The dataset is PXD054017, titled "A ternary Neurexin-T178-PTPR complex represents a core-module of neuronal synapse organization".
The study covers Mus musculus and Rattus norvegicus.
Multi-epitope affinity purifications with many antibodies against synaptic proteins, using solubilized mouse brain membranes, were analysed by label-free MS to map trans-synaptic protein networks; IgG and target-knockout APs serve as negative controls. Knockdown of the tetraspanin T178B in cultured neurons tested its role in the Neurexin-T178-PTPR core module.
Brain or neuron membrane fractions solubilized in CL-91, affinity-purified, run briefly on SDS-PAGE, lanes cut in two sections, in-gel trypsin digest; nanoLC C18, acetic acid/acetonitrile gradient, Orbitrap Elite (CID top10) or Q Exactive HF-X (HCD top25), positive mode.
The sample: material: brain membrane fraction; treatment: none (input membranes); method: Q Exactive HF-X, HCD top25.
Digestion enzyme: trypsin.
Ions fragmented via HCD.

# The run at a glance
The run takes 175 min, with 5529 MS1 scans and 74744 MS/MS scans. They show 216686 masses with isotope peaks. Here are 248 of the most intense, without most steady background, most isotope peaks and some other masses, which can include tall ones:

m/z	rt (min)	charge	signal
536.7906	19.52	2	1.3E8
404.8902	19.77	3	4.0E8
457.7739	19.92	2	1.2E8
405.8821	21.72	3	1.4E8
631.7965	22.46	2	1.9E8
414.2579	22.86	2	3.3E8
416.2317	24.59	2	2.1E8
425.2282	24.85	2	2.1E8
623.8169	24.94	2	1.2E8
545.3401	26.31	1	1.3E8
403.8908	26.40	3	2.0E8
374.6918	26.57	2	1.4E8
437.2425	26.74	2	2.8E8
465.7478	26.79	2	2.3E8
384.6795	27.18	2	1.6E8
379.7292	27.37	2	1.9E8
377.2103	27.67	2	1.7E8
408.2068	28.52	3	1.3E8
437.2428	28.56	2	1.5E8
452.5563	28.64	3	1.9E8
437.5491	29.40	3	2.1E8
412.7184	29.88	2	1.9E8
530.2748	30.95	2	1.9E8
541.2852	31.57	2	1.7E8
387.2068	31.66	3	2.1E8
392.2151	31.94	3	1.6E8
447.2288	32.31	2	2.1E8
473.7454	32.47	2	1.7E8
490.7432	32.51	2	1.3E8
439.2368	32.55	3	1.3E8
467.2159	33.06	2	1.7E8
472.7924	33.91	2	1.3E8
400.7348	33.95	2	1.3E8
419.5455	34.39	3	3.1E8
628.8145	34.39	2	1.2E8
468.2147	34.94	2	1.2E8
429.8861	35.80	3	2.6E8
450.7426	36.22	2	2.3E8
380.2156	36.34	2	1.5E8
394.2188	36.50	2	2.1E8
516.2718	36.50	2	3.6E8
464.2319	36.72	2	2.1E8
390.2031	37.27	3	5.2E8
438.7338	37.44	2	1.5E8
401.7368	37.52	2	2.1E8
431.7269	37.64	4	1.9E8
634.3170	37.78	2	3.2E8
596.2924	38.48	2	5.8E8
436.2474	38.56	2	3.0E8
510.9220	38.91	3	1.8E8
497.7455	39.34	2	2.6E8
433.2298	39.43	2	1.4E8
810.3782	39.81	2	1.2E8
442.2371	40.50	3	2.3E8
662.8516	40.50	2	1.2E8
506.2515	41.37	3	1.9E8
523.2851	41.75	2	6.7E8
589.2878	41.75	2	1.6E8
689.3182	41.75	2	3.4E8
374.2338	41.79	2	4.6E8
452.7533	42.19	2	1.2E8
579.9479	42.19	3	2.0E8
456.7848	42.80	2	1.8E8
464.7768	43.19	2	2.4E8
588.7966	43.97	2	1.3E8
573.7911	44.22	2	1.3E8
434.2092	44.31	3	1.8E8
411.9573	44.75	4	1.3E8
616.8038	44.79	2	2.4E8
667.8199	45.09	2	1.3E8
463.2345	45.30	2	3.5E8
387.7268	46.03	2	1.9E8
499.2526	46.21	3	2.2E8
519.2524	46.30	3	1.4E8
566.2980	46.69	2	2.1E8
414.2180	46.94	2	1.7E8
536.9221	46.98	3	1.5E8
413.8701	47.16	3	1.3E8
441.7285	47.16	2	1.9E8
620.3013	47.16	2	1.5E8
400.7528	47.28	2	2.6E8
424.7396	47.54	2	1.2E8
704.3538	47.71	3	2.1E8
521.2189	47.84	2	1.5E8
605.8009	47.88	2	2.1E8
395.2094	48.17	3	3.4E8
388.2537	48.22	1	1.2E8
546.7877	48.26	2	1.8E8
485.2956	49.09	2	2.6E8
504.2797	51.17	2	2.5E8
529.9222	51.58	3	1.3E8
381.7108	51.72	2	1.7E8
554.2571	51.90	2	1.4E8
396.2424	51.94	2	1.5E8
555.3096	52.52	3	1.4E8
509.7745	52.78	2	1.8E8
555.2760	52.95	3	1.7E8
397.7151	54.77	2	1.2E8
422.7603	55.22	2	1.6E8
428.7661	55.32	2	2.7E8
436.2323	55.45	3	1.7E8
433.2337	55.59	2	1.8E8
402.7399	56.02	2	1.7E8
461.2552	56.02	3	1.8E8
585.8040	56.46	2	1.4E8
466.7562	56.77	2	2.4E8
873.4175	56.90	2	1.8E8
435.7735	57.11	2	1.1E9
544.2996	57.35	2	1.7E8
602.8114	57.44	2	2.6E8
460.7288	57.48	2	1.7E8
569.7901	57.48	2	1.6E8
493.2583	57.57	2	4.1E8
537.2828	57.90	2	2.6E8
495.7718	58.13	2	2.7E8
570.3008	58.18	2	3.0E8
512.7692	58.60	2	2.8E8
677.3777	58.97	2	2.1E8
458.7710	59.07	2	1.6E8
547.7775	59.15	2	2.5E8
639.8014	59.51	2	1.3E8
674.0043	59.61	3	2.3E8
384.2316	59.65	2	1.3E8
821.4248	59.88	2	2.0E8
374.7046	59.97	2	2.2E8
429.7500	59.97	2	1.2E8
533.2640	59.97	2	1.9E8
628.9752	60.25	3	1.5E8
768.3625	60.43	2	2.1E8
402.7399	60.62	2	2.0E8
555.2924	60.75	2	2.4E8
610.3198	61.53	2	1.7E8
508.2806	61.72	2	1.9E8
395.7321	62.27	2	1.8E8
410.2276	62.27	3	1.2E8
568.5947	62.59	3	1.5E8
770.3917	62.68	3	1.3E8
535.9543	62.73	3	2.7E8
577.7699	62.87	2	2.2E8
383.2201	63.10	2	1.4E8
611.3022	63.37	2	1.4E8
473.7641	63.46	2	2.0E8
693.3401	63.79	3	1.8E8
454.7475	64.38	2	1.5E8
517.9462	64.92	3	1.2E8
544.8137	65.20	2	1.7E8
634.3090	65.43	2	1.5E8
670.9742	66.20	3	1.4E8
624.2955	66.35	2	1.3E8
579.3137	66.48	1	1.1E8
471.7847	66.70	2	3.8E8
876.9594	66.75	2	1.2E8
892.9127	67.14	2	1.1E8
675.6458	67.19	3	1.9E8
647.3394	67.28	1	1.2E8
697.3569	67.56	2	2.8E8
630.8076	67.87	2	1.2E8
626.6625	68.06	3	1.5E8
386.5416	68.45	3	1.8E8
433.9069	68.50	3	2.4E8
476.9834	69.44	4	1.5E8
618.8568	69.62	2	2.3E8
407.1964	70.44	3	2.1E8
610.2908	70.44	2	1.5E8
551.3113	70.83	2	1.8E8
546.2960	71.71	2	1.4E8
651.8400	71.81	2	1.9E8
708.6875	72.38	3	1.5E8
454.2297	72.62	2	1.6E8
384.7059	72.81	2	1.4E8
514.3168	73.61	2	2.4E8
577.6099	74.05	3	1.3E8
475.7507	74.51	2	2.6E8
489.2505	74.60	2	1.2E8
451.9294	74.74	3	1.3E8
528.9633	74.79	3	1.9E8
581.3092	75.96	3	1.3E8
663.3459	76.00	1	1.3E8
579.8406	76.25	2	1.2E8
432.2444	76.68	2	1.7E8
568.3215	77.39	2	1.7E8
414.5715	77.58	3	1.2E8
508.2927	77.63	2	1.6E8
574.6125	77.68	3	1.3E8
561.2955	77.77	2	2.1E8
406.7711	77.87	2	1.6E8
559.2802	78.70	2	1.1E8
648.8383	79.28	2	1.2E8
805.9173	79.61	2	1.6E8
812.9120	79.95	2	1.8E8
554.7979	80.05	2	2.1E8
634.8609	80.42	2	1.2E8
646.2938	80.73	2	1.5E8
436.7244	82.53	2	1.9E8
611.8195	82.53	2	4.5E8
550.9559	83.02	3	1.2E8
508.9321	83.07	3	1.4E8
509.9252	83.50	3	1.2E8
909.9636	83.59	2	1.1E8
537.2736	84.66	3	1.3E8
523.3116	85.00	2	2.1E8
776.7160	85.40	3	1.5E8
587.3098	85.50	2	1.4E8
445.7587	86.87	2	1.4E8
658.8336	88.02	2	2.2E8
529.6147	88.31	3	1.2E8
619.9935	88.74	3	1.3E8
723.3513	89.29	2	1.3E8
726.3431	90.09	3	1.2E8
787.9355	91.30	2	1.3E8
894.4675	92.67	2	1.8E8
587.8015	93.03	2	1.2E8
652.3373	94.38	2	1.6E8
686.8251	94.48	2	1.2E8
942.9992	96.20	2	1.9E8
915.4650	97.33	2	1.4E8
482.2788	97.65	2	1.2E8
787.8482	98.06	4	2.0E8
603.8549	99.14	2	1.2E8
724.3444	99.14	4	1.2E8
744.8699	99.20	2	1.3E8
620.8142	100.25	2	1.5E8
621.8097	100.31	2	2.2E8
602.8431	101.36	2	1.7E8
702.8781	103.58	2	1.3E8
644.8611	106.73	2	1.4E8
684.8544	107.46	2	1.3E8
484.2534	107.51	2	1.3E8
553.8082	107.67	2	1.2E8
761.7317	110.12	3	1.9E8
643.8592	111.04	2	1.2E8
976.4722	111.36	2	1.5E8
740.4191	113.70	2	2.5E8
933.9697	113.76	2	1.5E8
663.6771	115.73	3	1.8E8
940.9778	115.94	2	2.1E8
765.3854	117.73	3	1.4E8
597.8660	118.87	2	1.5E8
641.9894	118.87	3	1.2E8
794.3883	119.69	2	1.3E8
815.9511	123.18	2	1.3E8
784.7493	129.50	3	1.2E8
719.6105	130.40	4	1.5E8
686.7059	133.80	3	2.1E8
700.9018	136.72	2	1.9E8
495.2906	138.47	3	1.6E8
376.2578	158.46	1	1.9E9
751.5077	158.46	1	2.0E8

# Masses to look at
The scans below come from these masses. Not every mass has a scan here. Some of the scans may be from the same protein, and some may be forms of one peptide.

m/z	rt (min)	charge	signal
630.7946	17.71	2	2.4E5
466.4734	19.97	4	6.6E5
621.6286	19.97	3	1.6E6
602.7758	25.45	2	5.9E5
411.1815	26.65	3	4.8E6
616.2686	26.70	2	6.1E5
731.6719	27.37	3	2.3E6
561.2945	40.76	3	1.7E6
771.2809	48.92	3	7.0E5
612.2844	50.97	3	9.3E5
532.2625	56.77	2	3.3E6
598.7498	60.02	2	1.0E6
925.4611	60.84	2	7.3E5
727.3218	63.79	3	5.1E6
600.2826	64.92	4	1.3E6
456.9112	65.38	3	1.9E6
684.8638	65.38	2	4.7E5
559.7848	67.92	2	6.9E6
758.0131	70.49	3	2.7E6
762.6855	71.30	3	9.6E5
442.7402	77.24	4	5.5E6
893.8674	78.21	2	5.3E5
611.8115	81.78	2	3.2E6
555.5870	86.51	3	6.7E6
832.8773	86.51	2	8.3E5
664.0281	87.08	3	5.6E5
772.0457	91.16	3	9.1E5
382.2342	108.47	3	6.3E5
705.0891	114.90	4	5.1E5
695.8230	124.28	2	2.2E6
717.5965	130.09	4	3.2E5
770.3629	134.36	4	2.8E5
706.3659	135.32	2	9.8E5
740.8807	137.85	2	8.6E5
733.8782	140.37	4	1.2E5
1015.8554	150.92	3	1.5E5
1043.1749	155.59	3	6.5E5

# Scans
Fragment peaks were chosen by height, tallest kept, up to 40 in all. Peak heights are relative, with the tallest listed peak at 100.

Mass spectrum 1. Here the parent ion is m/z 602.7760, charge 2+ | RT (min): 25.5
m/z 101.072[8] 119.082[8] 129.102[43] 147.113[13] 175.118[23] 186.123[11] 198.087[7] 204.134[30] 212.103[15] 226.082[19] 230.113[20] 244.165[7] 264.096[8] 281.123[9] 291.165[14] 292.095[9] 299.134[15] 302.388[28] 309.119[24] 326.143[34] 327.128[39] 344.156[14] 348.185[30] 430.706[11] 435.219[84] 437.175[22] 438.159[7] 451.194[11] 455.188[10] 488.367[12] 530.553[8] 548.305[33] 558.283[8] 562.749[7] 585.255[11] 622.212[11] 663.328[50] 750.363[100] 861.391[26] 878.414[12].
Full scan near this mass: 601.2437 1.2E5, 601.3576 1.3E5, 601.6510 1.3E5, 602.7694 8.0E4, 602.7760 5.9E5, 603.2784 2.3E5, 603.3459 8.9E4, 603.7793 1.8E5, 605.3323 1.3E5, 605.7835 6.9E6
Fragment matches:
147.11 y1 +K
204.13 y2 +G
291.17 y3 +S
348.19 y4 +G
435.22 y5 +S
548.31 y6 +I
663.33 y7 +D
750.36 y8 +S
878.41 y9 +Q
226.08 b2 +(pyro)-QN
327.13 b3 +T
455.19 b4 +Q
129.10 y1-18
186.12 y2-18
861.39 y9-17
430.71 y9-18^2+
309.12 b3-18
437.18 b4-18
438.16 b4-17
198.09 a2
299.13 a3
212.10 int(TQ-18)
230.11 int(TQ)
326.14 int(NTQ-18)
344.16 int(NTQ)
101.07 Q immonium
ID: (pyro)-QNTQSDISGSGK [99%]

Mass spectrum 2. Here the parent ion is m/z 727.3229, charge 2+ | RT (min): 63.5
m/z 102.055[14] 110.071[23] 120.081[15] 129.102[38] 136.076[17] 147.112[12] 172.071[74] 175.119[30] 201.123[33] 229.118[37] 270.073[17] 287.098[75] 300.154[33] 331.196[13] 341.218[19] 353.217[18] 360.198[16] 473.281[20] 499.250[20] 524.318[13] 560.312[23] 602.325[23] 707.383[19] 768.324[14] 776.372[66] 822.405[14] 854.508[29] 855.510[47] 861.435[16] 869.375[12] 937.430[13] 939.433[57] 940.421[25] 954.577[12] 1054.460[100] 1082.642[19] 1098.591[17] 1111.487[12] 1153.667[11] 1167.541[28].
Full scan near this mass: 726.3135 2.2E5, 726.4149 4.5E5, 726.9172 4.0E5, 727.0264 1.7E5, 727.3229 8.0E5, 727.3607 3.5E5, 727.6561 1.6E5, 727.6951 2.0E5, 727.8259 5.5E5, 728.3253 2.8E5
Fragment matches:
175.12 y1 +R
360.20 y3 +NA
473.28 y4 +L
602.33 y5 +E
776.37 y6 +C(pam)
939.43 y7 +Y
1054.46 y8 +D
1167.54 y9 +I
172.07 b2 +NG
287.10 b3 +D
270.07 b3-17
201.12 int(DI-28)
229.12 int(DI)
102.06 E immonium
136.08 Y immonium
940.42 y7 13C
ID: NGDIDYC(pam)ELNAR [90%]

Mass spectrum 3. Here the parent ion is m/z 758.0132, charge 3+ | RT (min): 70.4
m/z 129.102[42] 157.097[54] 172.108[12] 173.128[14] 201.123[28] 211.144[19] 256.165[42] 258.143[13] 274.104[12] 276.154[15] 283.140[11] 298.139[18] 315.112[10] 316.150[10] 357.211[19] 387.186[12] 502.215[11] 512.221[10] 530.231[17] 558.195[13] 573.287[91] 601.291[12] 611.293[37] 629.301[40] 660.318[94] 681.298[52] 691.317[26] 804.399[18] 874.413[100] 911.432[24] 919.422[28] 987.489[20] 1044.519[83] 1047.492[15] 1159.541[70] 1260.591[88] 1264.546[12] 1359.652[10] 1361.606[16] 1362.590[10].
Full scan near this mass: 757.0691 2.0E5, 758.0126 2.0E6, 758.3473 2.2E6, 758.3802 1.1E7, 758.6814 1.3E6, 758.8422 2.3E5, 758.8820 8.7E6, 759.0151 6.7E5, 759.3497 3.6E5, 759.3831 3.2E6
Fragment matches:
691.32 y5
804.40 y6 +I
919.42 y7 +D
1047.49 y8 +Q
1264.55 y10 +GC(cam)
1361.61 y11 +P
681.30 y11^2+
530.23 b5
629.30 b6 +V
911.43 b9 +PGQ
512.22 b5-18
611.29 b6-18
283.14 int(PGQ)
315.11 int(PGC(cam))
558.20 int(PGC(cam)QD)
1362.59 y11 13C
ID: SGFHTVPGQPGC(cam)QDINEC(cam)LR [90%]

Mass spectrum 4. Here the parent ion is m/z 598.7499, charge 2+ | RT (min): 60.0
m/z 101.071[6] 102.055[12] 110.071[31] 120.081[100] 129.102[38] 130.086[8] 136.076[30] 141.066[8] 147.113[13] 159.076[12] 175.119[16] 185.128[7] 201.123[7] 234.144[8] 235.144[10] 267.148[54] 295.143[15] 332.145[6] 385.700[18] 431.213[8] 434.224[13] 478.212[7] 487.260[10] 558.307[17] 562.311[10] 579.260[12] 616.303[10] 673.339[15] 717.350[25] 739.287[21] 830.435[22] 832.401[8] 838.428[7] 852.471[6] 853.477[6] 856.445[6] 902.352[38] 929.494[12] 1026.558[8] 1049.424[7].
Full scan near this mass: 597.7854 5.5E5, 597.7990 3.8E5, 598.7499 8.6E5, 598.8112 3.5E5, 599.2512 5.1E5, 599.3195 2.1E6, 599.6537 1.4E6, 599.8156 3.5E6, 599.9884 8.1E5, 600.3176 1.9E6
Fragment matches:
147.11 y1 +K
234.14 y2 +S
478.21 y4 +DE
579.26 y5 +T
739.29 y6 +C(cam)
902.35 y7 +Y
1049.42 y8 +F
295.14 b2 +FF
129.10 y1-18
130.09 y1-17
267.15 a2
102.06 E immonium
120.08 F immonium
136.08 Y immonium
ID: FFYC(cam)TDESK [99%]

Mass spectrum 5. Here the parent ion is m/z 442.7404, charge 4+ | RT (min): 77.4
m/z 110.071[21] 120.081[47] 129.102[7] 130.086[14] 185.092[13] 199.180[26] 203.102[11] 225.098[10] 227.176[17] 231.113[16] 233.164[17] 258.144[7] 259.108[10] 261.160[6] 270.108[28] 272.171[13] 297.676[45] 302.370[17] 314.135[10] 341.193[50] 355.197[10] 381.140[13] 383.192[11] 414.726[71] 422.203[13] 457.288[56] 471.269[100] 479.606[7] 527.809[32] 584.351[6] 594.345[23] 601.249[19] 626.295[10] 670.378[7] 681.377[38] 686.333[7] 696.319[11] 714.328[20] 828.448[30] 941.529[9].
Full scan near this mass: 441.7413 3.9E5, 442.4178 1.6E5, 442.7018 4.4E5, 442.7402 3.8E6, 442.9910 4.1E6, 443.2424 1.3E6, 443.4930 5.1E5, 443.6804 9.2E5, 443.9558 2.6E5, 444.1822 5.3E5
Fragment matches:
272.17 y2 +PR
457.29 y4 +GK
594.35 y5 +H
297.68 y5^2+
681.38 y6 +S
341.19 y6^2+
828.45 y7 +F
414.73 y7^2+
941.53 y8 +L
471.27 y8^2+
527.81 y9^2+ +I
584.35 y10^2+ +L
670.38 y12^2+ +N(deam)G
479.61 y13^3+ +P
203.10 b2 +TT
601.25 b6
714.33 b7 +L
185.09 b2-18
314.14 b3-18
696.32 b7-18
686.33 a7
199.18 int(LI-28)
225.10 int(SH)
227.18 int(LI)
233.16 int(LF-28)
261.16 int(LF)
270.11 int(PN(deam)G)
383.19 int(PN(deam)GL)
110.07 H immonium
120.08 F immonium
ID: TTEPN(deam)GLILFSHGKPR [40%]

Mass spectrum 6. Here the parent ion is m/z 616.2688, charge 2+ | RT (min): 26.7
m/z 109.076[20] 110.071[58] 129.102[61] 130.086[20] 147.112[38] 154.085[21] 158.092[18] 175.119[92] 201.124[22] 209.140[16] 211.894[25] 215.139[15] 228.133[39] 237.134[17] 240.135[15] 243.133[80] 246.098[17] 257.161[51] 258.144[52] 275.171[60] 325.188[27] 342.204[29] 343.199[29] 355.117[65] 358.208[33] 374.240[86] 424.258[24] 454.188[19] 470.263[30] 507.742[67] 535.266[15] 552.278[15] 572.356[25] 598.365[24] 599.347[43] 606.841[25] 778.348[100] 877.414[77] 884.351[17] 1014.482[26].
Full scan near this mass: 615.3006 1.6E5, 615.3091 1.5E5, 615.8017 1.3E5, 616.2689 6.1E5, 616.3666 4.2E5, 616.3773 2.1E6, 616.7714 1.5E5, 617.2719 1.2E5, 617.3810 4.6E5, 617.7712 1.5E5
Fragment matches:
175.12 y1 +R
535.27 y4 +C(cam)LS
778.35 y6 +NE
877.41 y7 +V
1014.48 y8 +H
507.74 y8^2+
355.12 b3 +GC(cam)H
454.19 b4 +V
158.09 y1-17
358.21 y3-17
110.07 H immonium
ID: GC(cam)HVNEC(cam)LSR [90%]

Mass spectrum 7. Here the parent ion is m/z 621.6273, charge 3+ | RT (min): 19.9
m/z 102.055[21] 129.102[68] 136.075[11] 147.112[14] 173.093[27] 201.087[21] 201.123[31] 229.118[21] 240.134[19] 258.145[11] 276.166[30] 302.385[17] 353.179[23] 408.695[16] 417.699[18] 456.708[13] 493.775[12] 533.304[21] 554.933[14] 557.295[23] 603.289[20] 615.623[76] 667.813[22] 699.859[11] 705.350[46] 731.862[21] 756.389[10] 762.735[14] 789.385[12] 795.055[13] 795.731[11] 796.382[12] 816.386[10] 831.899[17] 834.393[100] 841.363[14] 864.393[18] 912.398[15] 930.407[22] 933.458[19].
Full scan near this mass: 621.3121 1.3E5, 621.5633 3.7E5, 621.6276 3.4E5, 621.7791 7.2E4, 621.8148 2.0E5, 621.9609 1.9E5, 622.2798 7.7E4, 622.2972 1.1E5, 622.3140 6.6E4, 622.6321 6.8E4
Fragment matches:
276.17 y2 +TR
533.30 y4 +KE
705.35 y6 +GD
353.18 y6^2+
834.39 y7 +E
417.70 y7^2+
933.46 y8 +V
603.29 y11^2+ +SNA
667.81 y12^2+ +E
731.86 y13^2+ +K
796.38 y14^2+ +E
831.90 y15^2+ +A
554.93 y15^3+
201.09 b2 +EA
930.41 b9
816.39 y7-18
408.70 y7-18^2+
841.36 b8-18
912.40 b9-18
456.71 b9-18^2+
102.06 a1
173.09 a2
615.62 parent-18^3+
201.12 int(VE-28)
229.12 int(VE)
240.13 int(EK-18)
258.15 int(EK)
ID: EAAEKESNAVEGDKETR [99%]

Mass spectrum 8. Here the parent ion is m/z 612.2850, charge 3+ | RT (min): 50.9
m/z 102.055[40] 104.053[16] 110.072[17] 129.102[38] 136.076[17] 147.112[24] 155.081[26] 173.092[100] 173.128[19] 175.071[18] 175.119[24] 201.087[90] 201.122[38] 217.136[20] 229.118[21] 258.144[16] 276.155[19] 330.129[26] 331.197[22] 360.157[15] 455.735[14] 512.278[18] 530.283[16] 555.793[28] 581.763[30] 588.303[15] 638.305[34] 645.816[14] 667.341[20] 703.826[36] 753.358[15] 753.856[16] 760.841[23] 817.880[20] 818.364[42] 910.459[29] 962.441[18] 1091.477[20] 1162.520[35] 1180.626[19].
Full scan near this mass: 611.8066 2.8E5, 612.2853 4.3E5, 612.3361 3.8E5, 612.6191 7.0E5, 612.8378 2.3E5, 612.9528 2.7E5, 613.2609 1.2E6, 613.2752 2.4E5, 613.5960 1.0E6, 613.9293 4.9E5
Fragment matches:
147.11 y1 +K
276.16 y2 +E
962.44 y8
1091.48 y9 +E
1162.52 y10 +A
581.76 y10^2+
638.31 y11^2+ +L
703.83 y12^2+ +M
753.36 y13^2+ +V
817.88 y14^2+ +E
201.09 b2 +AE
330.13 b3 +E
129.10 y1-18
258.14 y2-18
173.09 a2
201.12 int(EV-28)
229.12 int(EV)
360.16 int(EVM)
102.06 E immonium
104.05 M immonium
753.86 y13^2+ 13C
ID: AEEVMLAEEDKNAEEK [99%]

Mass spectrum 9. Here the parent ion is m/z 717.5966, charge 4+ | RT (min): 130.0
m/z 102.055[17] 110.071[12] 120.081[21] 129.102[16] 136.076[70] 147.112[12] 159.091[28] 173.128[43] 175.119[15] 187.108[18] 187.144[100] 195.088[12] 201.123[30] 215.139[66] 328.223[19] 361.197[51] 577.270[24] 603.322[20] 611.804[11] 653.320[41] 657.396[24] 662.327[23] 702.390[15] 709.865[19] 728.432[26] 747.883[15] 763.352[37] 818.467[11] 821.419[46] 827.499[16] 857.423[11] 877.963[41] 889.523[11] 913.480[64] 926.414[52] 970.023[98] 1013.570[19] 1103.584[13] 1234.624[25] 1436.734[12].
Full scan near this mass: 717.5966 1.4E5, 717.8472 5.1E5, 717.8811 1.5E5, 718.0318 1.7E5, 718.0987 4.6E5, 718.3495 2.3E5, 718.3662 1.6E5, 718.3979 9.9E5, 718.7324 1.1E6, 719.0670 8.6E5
Fragment matches:
175.12 y1 +R
361.20 y2 +W
577.27 y4 +TD
763.35 y5 +W
926.41 y6 +Y
195.09 b2 +GH
611.80 b11^2+
662.33 b12^2+ +T
1436.73 b13 +L
857.42 b16^2+ +YGG
709.87 b13-18^2+
102.06 E immonium
110.07 H immonium
120.08 F immonium
136.08 Y immonium
159.09 W immonium
ID: GHEFLSHPFAVTLYGGEVYWTDWR [90%]
Probably co-isolated: TLLALFTDHQWVAPAVATAK, 3+, precursor 718.40. Ions: y1 147.11, b2 215.14, b3 328.22, y7 657.40, y8 728.43, y9 827.50, y10 1013.57

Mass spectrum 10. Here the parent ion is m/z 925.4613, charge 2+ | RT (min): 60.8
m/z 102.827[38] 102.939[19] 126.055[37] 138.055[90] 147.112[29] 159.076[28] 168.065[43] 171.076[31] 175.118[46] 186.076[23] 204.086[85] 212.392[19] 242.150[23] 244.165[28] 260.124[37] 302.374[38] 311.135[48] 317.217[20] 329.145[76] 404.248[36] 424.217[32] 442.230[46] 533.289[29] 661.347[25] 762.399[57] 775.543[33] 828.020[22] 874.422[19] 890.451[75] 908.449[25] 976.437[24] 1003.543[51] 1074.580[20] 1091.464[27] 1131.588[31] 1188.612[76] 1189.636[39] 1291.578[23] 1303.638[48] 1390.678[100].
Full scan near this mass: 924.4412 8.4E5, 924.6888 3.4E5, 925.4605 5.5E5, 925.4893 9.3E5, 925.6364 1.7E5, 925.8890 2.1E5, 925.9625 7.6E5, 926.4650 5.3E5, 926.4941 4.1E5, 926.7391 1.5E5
Fragment matches:
147.11 y1 +K
317.22 y3 +GI
404.25 y4 +S
533.29 y5 +E
661.35 y6 +Q
762.40 y7 +T
890.45 y8 +Q
1003.54 y9 +I
1074.58 y10 +A
1131.59 y11 +G
1188.61 y12 +G
1303.64 y13 +N(deam)
1390.68 y14 +S
159.08 b2 +SA
260.12 b3 +T
329.15 b4-18
442.23 b5-18
242.15 int(IQ)
ID: SATSLSN(deam)GGAIQTQESGIK [99%]

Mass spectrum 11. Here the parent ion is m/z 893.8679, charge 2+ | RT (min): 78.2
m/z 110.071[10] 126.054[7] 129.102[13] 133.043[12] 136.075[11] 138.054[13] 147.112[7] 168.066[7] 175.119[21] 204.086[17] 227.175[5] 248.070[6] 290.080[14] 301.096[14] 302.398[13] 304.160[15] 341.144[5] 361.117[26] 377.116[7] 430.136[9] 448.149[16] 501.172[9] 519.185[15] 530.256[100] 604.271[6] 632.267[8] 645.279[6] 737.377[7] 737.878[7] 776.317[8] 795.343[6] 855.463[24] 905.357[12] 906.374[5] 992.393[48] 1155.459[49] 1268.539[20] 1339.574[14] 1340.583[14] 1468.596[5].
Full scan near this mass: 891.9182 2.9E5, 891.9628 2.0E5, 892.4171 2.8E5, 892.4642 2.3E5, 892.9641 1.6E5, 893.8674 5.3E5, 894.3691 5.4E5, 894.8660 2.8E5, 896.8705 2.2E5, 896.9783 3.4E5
Fragment matches:
175.12 y1 +R
304.16 y2 +E
530.26 y4 +PE
645.28 y5 +D
776.32 y6 +M
905.36 y7 +E
992.39 y8 +S
1155.46 y9 +Y
1268.54 y10 +L
1339.57 y11 +A
1468.60 y12 +E
448.15 b4
519.19 b5 +A
632.27 b6 +L
795.34 b7 +Y
301.10 b3-18
430.14 b4-18
501.17 b5-18
604.27 a6
248.07 int(SC(cam))
290.08 int(C(cam)E)
361.12 int(C(cam)EA)
377.12 int(SC(cam)E)
133.04 C(cam) immonium
136.08 Y immonium
906.37 y7 13C
1340.58 y11 13C
ID: ASC(cam)EALYSEMDPEER [99%]

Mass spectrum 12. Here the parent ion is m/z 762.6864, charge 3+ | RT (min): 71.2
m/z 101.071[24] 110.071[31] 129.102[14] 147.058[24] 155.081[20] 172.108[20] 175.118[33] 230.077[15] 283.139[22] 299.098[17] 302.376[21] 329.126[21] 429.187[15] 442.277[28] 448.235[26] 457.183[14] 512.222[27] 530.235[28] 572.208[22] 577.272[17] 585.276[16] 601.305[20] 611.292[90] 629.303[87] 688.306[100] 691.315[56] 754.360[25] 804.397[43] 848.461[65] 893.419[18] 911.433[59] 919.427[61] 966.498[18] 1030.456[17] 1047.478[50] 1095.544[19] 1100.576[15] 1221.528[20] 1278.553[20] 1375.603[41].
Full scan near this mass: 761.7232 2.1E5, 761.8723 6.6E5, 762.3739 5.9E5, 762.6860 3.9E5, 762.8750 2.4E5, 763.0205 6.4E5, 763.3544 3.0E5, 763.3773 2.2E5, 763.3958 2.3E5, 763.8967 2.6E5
Fragment matches: no assignments
ID: no reliable match

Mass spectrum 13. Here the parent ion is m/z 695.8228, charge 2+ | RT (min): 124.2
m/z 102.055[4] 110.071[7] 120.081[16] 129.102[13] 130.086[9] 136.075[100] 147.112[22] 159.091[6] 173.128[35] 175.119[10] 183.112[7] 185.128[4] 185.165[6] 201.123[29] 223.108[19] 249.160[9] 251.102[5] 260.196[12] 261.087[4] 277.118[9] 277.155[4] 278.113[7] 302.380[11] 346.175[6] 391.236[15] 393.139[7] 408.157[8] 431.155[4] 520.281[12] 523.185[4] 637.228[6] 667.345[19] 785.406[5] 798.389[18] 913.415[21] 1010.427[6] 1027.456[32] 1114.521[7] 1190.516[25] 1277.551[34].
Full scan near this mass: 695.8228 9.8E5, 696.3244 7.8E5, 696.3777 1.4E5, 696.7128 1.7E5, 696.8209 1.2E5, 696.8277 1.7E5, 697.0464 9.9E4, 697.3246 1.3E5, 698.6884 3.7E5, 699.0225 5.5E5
Fragment matches:
147.11 y1 +K
260.20 y2 +L
391.24 y3 +M
520.28 y4 +E
667.35 y5 +F
798.39 y6 +M
913.42 y7 +D
1027.46 y8 +N
1190.52 y9 +Y
1277.55 y10 +S
201.12 b2 +IS
129.10 y1-18
130.09 y1-17
1010.43 y8-17
183.11 b2-18
346.18 b3-18
173.13 a2
223.11 int(SY-28)
251.10 int(SY)
261.09 int(EM)
277.12 int(FE)
278.11 int(YN)
393.14 int(YND)
408.16 int(MFE)
523.19 int(DMFE)
102.06 E immonium
120.08 F immonium
136.08 Y immonium
ID: ISYNDMFEMLK [99%]

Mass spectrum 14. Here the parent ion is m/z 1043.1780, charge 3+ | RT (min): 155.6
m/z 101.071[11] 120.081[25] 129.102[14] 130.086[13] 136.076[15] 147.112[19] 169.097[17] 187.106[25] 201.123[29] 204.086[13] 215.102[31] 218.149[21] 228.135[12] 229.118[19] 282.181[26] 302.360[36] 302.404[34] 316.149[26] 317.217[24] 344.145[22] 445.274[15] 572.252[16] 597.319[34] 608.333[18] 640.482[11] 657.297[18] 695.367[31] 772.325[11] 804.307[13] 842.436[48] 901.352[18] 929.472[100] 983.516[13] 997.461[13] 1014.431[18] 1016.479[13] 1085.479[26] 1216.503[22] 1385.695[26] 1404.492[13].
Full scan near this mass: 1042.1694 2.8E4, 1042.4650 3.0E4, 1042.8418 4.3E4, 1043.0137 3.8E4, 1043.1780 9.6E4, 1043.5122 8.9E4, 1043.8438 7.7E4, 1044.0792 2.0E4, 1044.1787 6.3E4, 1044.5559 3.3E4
Fragment matches:
147.11 y1 +K
218.15 y2 +A
317.22 y3 +V
445.27 y4 +Q
608.33 y5 +Y
695.37 y6 +S
842.44 y7 +F
929.47 y8 +S
1385.70 y12
215.10 b2 +DV
316.15 b3 +T
597.32 b6 +PAI
1216.50 b11
129.10 y1-18
130.09 y1-17
201.12 y2-17
187.11 a2
169.10 int(PA)
228.14 int(QV)
229.12 int(LD)
282.18 int(PAI)
344.15 int(DLD)
657.30 int(PAIMED)
101.07 Q immonium
120.08 F immonium
136.08 Y immonium
ID: DVTPAIMEDDELALDLDDLLSFSYQVAK as its M+1 isotope [90%]

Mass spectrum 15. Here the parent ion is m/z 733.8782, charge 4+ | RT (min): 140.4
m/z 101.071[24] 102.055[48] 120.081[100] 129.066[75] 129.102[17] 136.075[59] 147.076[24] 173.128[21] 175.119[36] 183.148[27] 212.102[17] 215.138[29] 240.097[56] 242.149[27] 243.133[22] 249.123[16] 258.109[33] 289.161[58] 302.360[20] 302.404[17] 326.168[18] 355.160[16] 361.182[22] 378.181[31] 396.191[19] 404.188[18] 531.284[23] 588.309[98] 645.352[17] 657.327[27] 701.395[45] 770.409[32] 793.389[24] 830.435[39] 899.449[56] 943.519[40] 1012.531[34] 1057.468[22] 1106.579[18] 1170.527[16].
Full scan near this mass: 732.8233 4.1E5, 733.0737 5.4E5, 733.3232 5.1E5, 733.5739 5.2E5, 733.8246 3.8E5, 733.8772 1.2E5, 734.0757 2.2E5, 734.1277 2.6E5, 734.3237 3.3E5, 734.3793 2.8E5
Fragment matches: no assignments
ID: no peptide assigned

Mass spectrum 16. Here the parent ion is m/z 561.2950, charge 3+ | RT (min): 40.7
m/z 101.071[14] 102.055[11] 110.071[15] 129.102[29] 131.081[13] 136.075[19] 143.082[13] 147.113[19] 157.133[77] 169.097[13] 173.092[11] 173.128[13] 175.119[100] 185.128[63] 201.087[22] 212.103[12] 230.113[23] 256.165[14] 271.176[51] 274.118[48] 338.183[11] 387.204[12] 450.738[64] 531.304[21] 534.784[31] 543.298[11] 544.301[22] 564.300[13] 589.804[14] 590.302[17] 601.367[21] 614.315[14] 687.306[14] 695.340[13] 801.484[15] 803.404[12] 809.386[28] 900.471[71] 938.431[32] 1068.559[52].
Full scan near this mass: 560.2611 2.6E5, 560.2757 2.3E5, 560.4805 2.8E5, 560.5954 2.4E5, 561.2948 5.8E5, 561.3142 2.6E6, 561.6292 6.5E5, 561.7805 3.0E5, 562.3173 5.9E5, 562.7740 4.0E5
Fragment matches:
175.12 y1 +R
531.30 y4 +PMK
900.47 y8
450.74 y8^2+
1068.56 y10 +PA
534.78 y10^2+
185.13 b2 +LA
256.17 b3 +A
614.32 b6 +ETQ
589.80 y11-18^2+
590.30 y11-17^2+
157.13 a2
143.08 int(AA)
169.10 int(PA)
173.09 int(AE-28)
201.09 int(AE)
212.10 int(PN)
230.11 int(TQ)
101.07 Q immonium
102.06 E immonium
ID: LAAETQPAPNASPMKR [90%]

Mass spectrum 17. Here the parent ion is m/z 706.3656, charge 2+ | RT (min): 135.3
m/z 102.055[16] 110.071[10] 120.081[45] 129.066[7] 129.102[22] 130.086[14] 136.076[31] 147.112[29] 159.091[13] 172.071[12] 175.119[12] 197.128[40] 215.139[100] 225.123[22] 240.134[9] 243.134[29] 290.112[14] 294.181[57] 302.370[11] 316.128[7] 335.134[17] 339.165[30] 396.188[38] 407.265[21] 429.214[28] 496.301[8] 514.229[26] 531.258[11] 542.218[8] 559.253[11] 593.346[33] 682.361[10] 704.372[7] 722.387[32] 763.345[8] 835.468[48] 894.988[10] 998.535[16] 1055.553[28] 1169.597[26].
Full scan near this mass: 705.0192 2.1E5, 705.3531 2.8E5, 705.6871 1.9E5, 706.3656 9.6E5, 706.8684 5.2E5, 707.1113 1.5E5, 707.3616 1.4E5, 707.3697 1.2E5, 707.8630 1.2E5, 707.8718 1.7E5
Fragment matches:
147.11 y1 +K
294.18 y2 +F
407.27 y3 +I
593.35 y4 +W
722.39 y5 +E
835.47 y6 +L
998.54 y7 +Y
1055.55 y8 +G
1169.60 y9 +N
243.13 b2 +EL
129.10 y1-18
130.09 y1-17
704.37 y5-18
225.12 b2-18
339.17 b3-18
396.19 b4-18
559.25 b5-18
102.06 a1
215.14 a2
172.07 int(NG)
316.13 int(EW)
335.13 int(NGY)
429.21 int(LEW)
120.08 F immonium
136.08 Y immonium
159.09 W immonium
ID: ELNGYLEWIFK [99%]

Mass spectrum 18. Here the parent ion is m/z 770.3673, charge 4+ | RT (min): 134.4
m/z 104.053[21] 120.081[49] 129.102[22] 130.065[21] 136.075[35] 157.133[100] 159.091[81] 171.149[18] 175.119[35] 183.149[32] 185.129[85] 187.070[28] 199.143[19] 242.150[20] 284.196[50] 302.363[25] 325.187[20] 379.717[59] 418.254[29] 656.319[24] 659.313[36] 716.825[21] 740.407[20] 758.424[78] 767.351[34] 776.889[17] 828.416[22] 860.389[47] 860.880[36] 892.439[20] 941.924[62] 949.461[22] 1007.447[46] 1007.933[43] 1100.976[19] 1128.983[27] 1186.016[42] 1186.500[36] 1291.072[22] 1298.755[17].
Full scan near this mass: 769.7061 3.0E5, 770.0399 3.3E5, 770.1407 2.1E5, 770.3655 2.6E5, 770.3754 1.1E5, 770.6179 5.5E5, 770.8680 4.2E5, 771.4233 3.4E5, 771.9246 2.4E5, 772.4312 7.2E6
Fragment matches:
175.12 y1 +R
418.25 y3 +SR
758.42 y6 +PKD
379.72 y6^2+
659.31 y10^2+
716.83 y11^2+ +D
767.35 y12^2+ +T
860.39 y13^2+ +W
941.92 y14^2+ +Y
1007.45 y15^2+ +M
1128.98 y17^2+ +GW
1186.02 y18^2+ +N
1291.07 y20^2+ +PL
185.13 b2 +AI
284.20 b3 +V
740.41 y6-18
157.13 a2
171.15 int(VV-28)
199.14 int(VV)
325.19 int(PLN)
104.05 M immonium
136.08 Y immonium
159.09 W immonium
860.88 y13^2+ 13C
1007.93 y15^2+ 13C
1186.50 y18^2+ 13C
ID: AIVVDPLNGWMYWTDWEEDPKDSRR [99%]

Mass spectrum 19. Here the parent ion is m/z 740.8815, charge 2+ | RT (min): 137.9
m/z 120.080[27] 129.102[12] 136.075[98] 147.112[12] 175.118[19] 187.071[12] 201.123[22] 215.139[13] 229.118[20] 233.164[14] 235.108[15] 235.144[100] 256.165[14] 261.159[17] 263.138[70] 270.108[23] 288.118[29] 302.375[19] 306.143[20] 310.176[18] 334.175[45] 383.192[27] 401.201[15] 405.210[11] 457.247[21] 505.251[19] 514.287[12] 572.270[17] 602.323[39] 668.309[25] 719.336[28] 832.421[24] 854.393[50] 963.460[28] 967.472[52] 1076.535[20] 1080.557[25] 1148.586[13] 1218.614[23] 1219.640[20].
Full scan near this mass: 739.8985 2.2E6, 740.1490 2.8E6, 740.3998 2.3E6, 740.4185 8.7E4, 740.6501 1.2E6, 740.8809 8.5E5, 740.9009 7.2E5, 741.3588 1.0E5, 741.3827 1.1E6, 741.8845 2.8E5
Fragment matches:
147.11 y1 +K
310.18 y2 +Y
457.25 y3 +F
572.27 y4 +D
719.34 y5 +F
832.42 y6 +I
963.46 y7 +M
1076.54 y8 +L
1218.61 y10 +AA
263.14 b2 +VY
334.18 b3 +A
405.21 b4 +A
129.10 y1-18
235.14 a2
233.16 int(IF-28)
235.11 int(YA)
256.17 int(AAL)
261.16 int(IF)
306.14 int(YAA)
120.08 F immonium
136.08 Y immonium
ID: VYAALMIFDFYK [99%]

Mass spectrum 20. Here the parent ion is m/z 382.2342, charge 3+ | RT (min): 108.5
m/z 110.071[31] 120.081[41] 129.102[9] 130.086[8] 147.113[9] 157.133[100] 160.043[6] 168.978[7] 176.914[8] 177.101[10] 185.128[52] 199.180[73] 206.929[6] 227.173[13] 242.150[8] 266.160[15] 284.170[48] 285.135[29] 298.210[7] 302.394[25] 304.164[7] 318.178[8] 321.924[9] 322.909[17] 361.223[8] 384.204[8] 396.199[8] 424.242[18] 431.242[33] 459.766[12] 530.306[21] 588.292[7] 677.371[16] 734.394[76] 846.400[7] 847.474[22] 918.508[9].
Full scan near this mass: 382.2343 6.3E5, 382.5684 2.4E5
Fragment matches:
147.11 y1 +K
284.17 y2 +H
431.24 y3 +F
530.31 y4 +V
677.37 y5 +F
734.39 y6 +G
847.47 y7 +L
424.24 y7^2+
918.51 y8 +A
459.77 y8^2+
227.17 b2 +II
298.21 b3 +A
129.10 y1-18
130.09 y1-17
266.16 y2-18
199.18 a2
157.13 int(IA-28)
185.13 int(IA)
242.15 int(ALG)
285.14 int(FH)
304.16 int(GFV)
318.18 int(LGF)
384.20 int(VFH)
110.07 H immonium
120.08 F immonium
ID: IIALGFVFHK [99%]

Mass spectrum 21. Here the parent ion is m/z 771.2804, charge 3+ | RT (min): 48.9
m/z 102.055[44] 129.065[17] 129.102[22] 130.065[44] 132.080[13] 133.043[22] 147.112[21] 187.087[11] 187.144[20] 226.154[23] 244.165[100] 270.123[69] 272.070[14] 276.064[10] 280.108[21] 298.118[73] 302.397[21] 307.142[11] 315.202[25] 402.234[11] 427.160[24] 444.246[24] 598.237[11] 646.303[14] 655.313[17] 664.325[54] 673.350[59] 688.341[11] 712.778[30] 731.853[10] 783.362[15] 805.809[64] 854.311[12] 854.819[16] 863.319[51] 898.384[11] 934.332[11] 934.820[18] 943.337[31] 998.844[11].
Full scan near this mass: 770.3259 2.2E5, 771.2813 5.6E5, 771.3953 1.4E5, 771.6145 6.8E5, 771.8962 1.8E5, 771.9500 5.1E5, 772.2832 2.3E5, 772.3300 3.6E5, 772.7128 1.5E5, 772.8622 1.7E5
Fragment matches:
147.11 y1 +K
244.17 y2 +P
315.20 y3 +A
444.25 y4 +E
646.30 y6 +SD
783.36 y7 +H
898.38 y8 +D
598.24 y10^2+ +C(cam)H
712.78 y12^2+ +ND
805.81 y14^2+ +GE
863.32 y15^2+ +D
943.34 y16^2+ +C(cam)
298.12 b2 +(pyro)-QW
427.16 b3 +E
129.10 y1-18
226.15 y2-18
854.31 y15-18^2+
934.33 y16-18^2+
998.84 y17-18^2+
280.11 b2-18
270.12 a2
276.06 int(C(cam)D)
102.06 E immonium
133.04 C(cam) immonium
854.82 y15-18^2+ 13C
934.82 y16-18^2+ 13C
ID: (pyro)-QWEC(cam)DGENDC(cam)HDHSDEAPK [99%]

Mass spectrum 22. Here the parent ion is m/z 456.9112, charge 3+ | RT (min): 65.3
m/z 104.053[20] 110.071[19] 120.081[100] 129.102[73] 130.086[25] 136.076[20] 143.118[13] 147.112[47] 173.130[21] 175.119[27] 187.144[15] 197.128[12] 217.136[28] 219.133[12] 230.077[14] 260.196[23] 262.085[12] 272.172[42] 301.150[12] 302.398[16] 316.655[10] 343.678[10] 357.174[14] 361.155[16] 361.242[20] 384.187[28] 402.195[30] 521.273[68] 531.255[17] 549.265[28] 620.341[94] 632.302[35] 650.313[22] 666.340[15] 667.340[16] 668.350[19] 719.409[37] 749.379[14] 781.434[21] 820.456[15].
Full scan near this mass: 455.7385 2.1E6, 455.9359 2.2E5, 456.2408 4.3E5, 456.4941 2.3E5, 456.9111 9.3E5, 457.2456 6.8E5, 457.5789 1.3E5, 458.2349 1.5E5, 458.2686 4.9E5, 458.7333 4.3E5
Fragment matches:
147.11 y1 +K
260.20 y2 +I
361.24 y3 +T
521.27 y4 +C(cam)
620.34 y5 +V
719.41 y6 +V
820.46 y7 +T
301.15 b3 +KGD
402.20 b4 +T
549.27 b5 +F
650.31 b6 +T
749.38 b7 +V
129.10 y1-18
130.09 y1-17
384.19 b4-18
531.26 b5-18
632.30 b6-18
316.66 b6-18^2+
262.09 int(C(cam)T)
361.16 int(VC(cam)T)
120.08 F immonium
ID: KGDTFTVVC(cam)TIK [99%]

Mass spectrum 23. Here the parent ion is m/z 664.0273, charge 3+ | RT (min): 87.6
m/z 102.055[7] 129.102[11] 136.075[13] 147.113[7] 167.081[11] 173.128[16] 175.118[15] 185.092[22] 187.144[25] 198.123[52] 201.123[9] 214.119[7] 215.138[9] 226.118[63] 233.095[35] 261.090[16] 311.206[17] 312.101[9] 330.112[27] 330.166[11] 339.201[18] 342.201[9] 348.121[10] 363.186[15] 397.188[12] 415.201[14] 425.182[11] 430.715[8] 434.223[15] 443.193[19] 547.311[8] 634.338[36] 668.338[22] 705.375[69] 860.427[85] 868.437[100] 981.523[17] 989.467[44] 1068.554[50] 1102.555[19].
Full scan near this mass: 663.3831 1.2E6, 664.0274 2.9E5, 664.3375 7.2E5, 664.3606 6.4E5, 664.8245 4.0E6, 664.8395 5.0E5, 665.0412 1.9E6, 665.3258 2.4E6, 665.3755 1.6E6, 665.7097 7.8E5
Fragment matches:
147.11 y1 +K
668.34 y12^2+
215.14 b2 +TL
330.17 b3 +D
129.10 y1-18
187.14 a2
102.06 E immonium
ID: TLDLLVPPHKPDEMTVGK [60%]
Probably co-isolated: EMSLYASLASEK, 2+, precursor 664.82. Ions: b2 261.09, b3 348.12, y3 363.19, y4 434.22, y5 547.31, y6 634.34, y7 705.38, y8 868.44, y9 981.52, y10 1068.55

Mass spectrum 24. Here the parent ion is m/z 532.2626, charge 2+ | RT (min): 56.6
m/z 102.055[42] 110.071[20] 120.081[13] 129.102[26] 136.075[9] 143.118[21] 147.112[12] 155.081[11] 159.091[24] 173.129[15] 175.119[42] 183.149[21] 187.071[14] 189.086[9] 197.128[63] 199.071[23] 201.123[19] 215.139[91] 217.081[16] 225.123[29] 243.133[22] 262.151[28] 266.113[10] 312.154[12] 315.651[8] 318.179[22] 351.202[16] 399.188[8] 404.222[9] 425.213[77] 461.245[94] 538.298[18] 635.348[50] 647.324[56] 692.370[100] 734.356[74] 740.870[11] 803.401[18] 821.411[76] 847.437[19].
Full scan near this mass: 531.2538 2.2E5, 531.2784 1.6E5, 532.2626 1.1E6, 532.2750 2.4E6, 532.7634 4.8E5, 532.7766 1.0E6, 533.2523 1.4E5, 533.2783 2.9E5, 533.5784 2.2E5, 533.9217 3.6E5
Fragment matches:
175.12 y1 +R
404.22 y3 +TQ
461.25 y4 +G
647.32 y5 +W
734.36 y6 +S
847.44 y7 +L
217.08 b2 +ES
315.65 y5-17^2+
199.07 b2-18
312.15 b3-18
399.19 b4-18
102.06 a1
189.09 a2
159.09 W immonium
ID: ESLSWGTQR [99%]

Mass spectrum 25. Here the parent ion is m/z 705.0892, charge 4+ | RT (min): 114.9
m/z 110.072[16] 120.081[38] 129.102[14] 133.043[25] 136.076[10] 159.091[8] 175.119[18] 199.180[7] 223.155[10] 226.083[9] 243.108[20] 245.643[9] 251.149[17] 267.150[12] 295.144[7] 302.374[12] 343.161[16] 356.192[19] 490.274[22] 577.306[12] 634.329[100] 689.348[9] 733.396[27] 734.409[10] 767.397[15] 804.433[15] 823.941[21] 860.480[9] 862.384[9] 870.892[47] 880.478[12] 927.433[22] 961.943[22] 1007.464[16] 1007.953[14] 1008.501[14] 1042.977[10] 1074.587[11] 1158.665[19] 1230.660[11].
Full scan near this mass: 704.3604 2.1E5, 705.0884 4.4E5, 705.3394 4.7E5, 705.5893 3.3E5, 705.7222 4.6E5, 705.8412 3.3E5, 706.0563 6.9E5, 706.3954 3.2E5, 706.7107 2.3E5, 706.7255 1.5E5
Fragment matches:
175.12 y1 +R
490.27 y4 +PFA
245.64 y4^2+
577.31 y5 +S
634.33 y6 +G
733.40 y7 +V
804.43 y8 +A
343.16 b3 +NDL
870.89 b15^2+
927.43 b16^2+ +L
1042.98 b18^2+ +C(cam)A
862.38 b15-17^2+
223.16 int(IH-28)
251.15 int(IH)
110.07 H immonium
120.08 F immonium
133.04 C(cam) immonium
734.41 y7 13C
ID: NDLIHAEEGEDRFVDLC(cam)AVGSPFAR [90%]

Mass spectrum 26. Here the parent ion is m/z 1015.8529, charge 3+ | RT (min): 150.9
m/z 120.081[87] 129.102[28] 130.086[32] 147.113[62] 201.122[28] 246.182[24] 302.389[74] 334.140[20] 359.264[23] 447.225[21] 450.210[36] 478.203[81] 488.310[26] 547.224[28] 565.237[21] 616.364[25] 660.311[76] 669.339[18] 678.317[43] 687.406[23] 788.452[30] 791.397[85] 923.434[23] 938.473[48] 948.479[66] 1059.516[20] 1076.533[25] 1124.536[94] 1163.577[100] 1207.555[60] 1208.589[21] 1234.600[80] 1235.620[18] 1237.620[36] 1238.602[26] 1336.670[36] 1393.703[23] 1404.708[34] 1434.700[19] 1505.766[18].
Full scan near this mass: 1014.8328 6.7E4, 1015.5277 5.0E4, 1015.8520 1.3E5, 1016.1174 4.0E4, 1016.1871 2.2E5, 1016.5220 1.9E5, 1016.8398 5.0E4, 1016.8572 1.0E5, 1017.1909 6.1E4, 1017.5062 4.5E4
Fragment matches: no assignments
ID: unassigned

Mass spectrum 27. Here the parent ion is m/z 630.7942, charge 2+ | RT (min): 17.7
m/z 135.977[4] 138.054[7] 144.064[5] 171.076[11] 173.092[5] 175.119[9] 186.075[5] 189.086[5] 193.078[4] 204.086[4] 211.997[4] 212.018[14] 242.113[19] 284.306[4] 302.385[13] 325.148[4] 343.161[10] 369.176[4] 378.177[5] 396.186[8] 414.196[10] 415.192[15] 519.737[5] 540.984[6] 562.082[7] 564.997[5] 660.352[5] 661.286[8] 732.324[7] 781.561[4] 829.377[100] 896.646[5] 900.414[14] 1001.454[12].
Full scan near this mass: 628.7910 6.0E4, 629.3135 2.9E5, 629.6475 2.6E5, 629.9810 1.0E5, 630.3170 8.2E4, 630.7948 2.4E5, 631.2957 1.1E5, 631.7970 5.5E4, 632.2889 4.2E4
Fragment matches:
175.12 y1 +R
661.29 y6
732.32 y7 +A
829.38 y8 +P
415.19 y8^2+
900.41 y9 +A
1001.45 y10 +T
189.09 b2 +TS
171.08 b2-18
242.11 b3-18
343.16 b4-18
414.20 b5-18
173.09 int(AT)
ID: TSATAPAGGEQDR [99%]

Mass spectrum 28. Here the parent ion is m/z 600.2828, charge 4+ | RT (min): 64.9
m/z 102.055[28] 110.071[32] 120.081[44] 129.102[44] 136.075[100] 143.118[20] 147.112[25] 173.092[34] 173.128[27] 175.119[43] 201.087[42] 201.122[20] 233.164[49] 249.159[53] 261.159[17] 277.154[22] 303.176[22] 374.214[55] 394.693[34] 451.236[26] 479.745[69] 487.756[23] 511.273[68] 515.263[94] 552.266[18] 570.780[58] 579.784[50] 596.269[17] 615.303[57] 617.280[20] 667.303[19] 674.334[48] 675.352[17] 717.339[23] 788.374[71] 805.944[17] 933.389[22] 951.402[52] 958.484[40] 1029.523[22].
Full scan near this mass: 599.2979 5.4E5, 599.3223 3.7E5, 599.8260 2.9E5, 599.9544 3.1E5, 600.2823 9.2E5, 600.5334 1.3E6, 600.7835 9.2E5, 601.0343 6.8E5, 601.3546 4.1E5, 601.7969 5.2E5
Fragment matches: no assignments
ID: unknown

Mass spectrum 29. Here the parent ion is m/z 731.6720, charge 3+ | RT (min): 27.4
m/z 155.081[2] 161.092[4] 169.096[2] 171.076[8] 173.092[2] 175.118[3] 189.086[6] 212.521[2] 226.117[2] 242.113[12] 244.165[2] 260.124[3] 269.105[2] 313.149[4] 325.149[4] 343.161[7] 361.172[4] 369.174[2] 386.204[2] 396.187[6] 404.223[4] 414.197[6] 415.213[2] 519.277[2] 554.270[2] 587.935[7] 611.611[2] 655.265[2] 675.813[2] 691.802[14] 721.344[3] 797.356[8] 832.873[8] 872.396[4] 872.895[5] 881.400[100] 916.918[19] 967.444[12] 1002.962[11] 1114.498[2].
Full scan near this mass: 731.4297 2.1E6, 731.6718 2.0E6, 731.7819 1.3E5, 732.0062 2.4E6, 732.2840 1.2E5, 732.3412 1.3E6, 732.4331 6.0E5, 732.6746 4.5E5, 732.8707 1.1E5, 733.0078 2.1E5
Compared with scan 27, the neutral mass is about 932.42 Da heavier. Shared peaks include that scan's b2 and y1. Shifted by that mass, divided by the ion's charge: scan 27's y8^2+ to 881.40 (y17^2+ here).
Fragment matches:
175.12 y1 +R
404.22 y4 +TGA
721.34 y7 +STE
554.27 y10^2+ +RTE
675.81 y12^2+ +QD
797.36 y15^2+ +GGE
832.87 y16^2+ +A
881.40 y17^2+ +P
916.92 y18^2+ +A
967.44 y19^2+ +T
1002.96 y20^2+ +A
189.09 b2 +TS
260.12 b3 +A
361.17 b4 +T
872.40 y17-18^2+
872.90 y17-17^2+
171.08 b2-18
242.11 b3-18
343.16 b4-18
414.20 b5-18
161.09 a2
155.08 int(AT-18)
169.10 int(AP)
173.09 int(AT)
226.12 int(PAG)
ID: TSATAPAGGEQDRTESTETGAR [99%]

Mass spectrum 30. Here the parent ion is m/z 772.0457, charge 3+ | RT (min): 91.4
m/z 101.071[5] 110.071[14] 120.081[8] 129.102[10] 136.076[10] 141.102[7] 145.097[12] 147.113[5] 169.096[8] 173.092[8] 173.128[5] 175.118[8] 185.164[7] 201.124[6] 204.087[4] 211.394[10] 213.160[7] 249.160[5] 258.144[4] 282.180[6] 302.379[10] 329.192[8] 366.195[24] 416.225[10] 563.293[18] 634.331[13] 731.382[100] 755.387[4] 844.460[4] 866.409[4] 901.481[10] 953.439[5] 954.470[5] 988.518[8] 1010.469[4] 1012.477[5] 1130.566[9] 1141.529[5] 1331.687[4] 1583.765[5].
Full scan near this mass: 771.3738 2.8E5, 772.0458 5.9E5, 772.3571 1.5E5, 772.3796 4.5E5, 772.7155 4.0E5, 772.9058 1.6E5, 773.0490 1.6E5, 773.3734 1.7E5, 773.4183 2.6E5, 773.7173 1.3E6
Fragment matches:
175.12 y1 +R
329.19 y3 +PG
416.23 y4 +S
563.29 y5 +F
634.33 y6 +A
731.38 y7 +P
366.20 y7^2+
844.46 y8 +L
901.48 y9 +G
988.52 y10 +S
173.09 b2 +TA
1012.48 b10
1141.53 b11 +E
1583.77 b16
145.10 a2
141.10 int(PA-28)
169.10 int(PA)
258.14 int(SGL)
282.18 int(LPA)
101.07 Q immonium
110.07 H immonium
120.08 F immonium
ID: TANSSPVHFAEGQSGLPAFSPGR [99%]

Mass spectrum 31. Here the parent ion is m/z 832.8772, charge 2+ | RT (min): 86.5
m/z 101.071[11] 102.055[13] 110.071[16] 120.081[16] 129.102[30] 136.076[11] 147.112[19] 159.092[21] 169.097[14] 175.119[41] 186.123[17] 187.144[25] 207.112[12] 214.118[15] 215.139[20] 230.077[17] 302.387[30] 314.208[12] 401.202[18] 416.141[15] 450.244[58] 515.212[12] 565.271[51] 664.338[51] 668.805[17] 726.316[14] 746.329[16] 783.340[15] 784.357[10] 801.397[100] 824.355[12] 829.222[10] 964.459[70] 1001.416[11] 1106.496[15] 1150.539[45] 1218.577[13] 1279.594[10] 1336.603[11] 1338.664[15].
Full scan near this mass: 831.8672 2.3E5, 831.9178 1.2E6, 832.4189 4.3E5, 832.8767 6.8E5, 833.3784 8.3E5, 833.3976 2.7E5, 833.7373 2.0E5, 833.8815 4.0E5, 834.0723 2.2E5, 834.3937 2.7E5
Fragment matches:
175.12 y1 +R
450.24 y3 +FQ
565.27 y4 +D
664.34 y5 +V
801.40 y6 +H
401.20 y6^2+
964.46 y7 +Y
1150.54 y8 +W
1336.60 y10 +GE
668.81 y10^2+
726.32 y11^2+ +D
783.34 y12^2+ +N
214.12 b2 +VN
515.21 b5 +DGE
1001.42 b8 +WYH
186.12 a2
824.36 parent-17^2+
230.08 int(ND)
416.14 int(NDGE)
101.07 Q immonium
102.06 E immonium
110.07 H immonium
120.08 F immonium
136.08 Y immonium
159.09 W immonium
ID: VNDGEWYHVDFQR [99%]

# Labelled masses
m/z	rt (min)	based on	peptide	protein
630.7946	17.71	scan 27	TSATAPAGGEQDR	Cacna1b
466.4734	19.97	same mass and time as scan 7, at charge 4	EAAEKESNAVEGDKETR	Cacna1b
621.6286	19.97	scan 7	EAAEKESNAVEGDKETR	Cacna1b
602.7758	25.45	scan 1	(pyro)-QNTQSDISGSGK	Sipa1l1
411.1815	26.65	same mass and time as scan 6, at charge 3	GC(cam)HVNEC(cam)LSR	Lrp1
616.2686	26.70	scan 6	GC(cam)HVNEC(cam)LSR	Lrp1
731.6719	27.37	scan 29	TSATAPAGGEQDRTESTETGAR	Cacna1b
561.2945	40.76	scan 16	LAAETQPAPNASPMKR	Cacna1b
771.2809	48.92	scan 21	(pyro)-QWEC(cam)DGENDC(cam)HDHSDEAPK	Lrp1
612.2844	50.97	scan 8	AEEVMLAEEDKNAEEK	Cacna1b
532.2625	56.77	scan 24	ESLSWGTQR	Cacna1b
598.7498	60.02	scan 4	FFYC(cam)TDESK	Cacna1b
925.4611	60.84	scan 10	SATSLSN(deam)GGAIQTQESGIK	Cacna1b
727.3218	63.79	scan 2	NGDIDYC(pam)ELNAR	Nrxn1
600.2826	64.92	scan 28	unlabelled	-
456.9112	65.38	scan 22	KGDTFTVVC(cam)TIK	Kit
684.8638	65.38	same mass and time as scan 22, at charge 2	KGDTFTVVC(cam)TIK	Kit
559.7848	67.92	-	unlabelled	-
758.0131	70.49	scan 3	SGFHTVPGQPGC(cam)QDINEC(cam)LR	Lrp1
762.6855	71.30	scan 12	unlabelled	-
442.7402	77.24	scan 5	TTEPN(deam)GLILFSHGKPR (only a guess)	Nrxn1, if the peptide is right
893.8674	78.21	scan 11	ASC(cam)EALYSEMDPEER	Cacna1b
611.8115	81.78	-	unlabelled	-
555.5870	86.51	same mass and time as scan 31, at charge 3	VNDGEWYHVDFQR	Nrxn1
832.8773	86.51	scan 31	VNDGEWYHVDFQR	Nrxn1
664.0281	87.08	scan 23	TLDLLVPPHKPDEMTVGK (uncertain)	Cacna1b, if the peptide is right
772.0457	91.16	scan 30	TANSSPVHFAEGQSGLPAFSPGR	Cacna1b
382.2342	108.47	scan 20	IIALGFVFHK	Cacna1b
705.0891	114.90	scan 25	NDLIHAEEGEDRFVDLC(cam)AVGSPFAR	Cacna1b
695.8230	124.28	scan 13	ISYNDMFEMLK	Cacna1b
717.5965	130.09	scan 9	GHEFLSHPFAVTLYGGEVYWTDWR	Lrp1
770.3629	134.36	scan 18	AIVVDPLNGWMYWTDWEEDPKDSRR	Lrp1
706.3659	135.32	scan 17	ELNGYLEWIFK	Cacna1b
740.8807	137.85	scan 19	VYAALMIFDFYK	Cacna1b
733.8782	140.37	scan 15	unlabelled	-
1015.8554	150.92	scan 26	unlabelled	-
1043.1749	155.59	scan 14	DVTPAIMEDDELALDLDDLLSFSYQVAK as its M+1 isotope	Kit

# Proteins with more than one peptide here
- Scans 2 and 31: 2 peptides of Neurexin-1 (Nrxn1, Q9CS84). These scans cover residues 577-589 and 892-903 of its 1514 residues. Scan 5 may belong here too.
- Scans 3, 6, 9, 18 and 21: 5 peptides of Prolow-density lipoprotein receptor-related protein 1 (Lrp1, Q91ZX7). These scans cover residues 653-677, 1475-1498, 2876-2894, 2939-2948 and 3812-3831 of its 4545 residues.
- Scans 4, 7, 8, 10, 11, 13, 16, 17, 19, 20, 24, 25, 27, 29 and 30: 15 peptides of Voltage-dependent N-type calcium channel subunit alpha-1B (Cacna1b, O55017). These scans cover residues 149-158, 384-410, 426-450, 782-796, 860-881, 991-1007, 1301-1309, 1735-1745, 1845-1856, 1907-1934, 1996-2011 and 2193-2215 of its 2327 residues. Scan 23 may belong here too.
- Scans 14 and 22: 2 peptides of Mast/stem cell growth factor receptor Kit (Kit, P05532). These scans cover residues 226-237 and 753-780 of its 979 residues.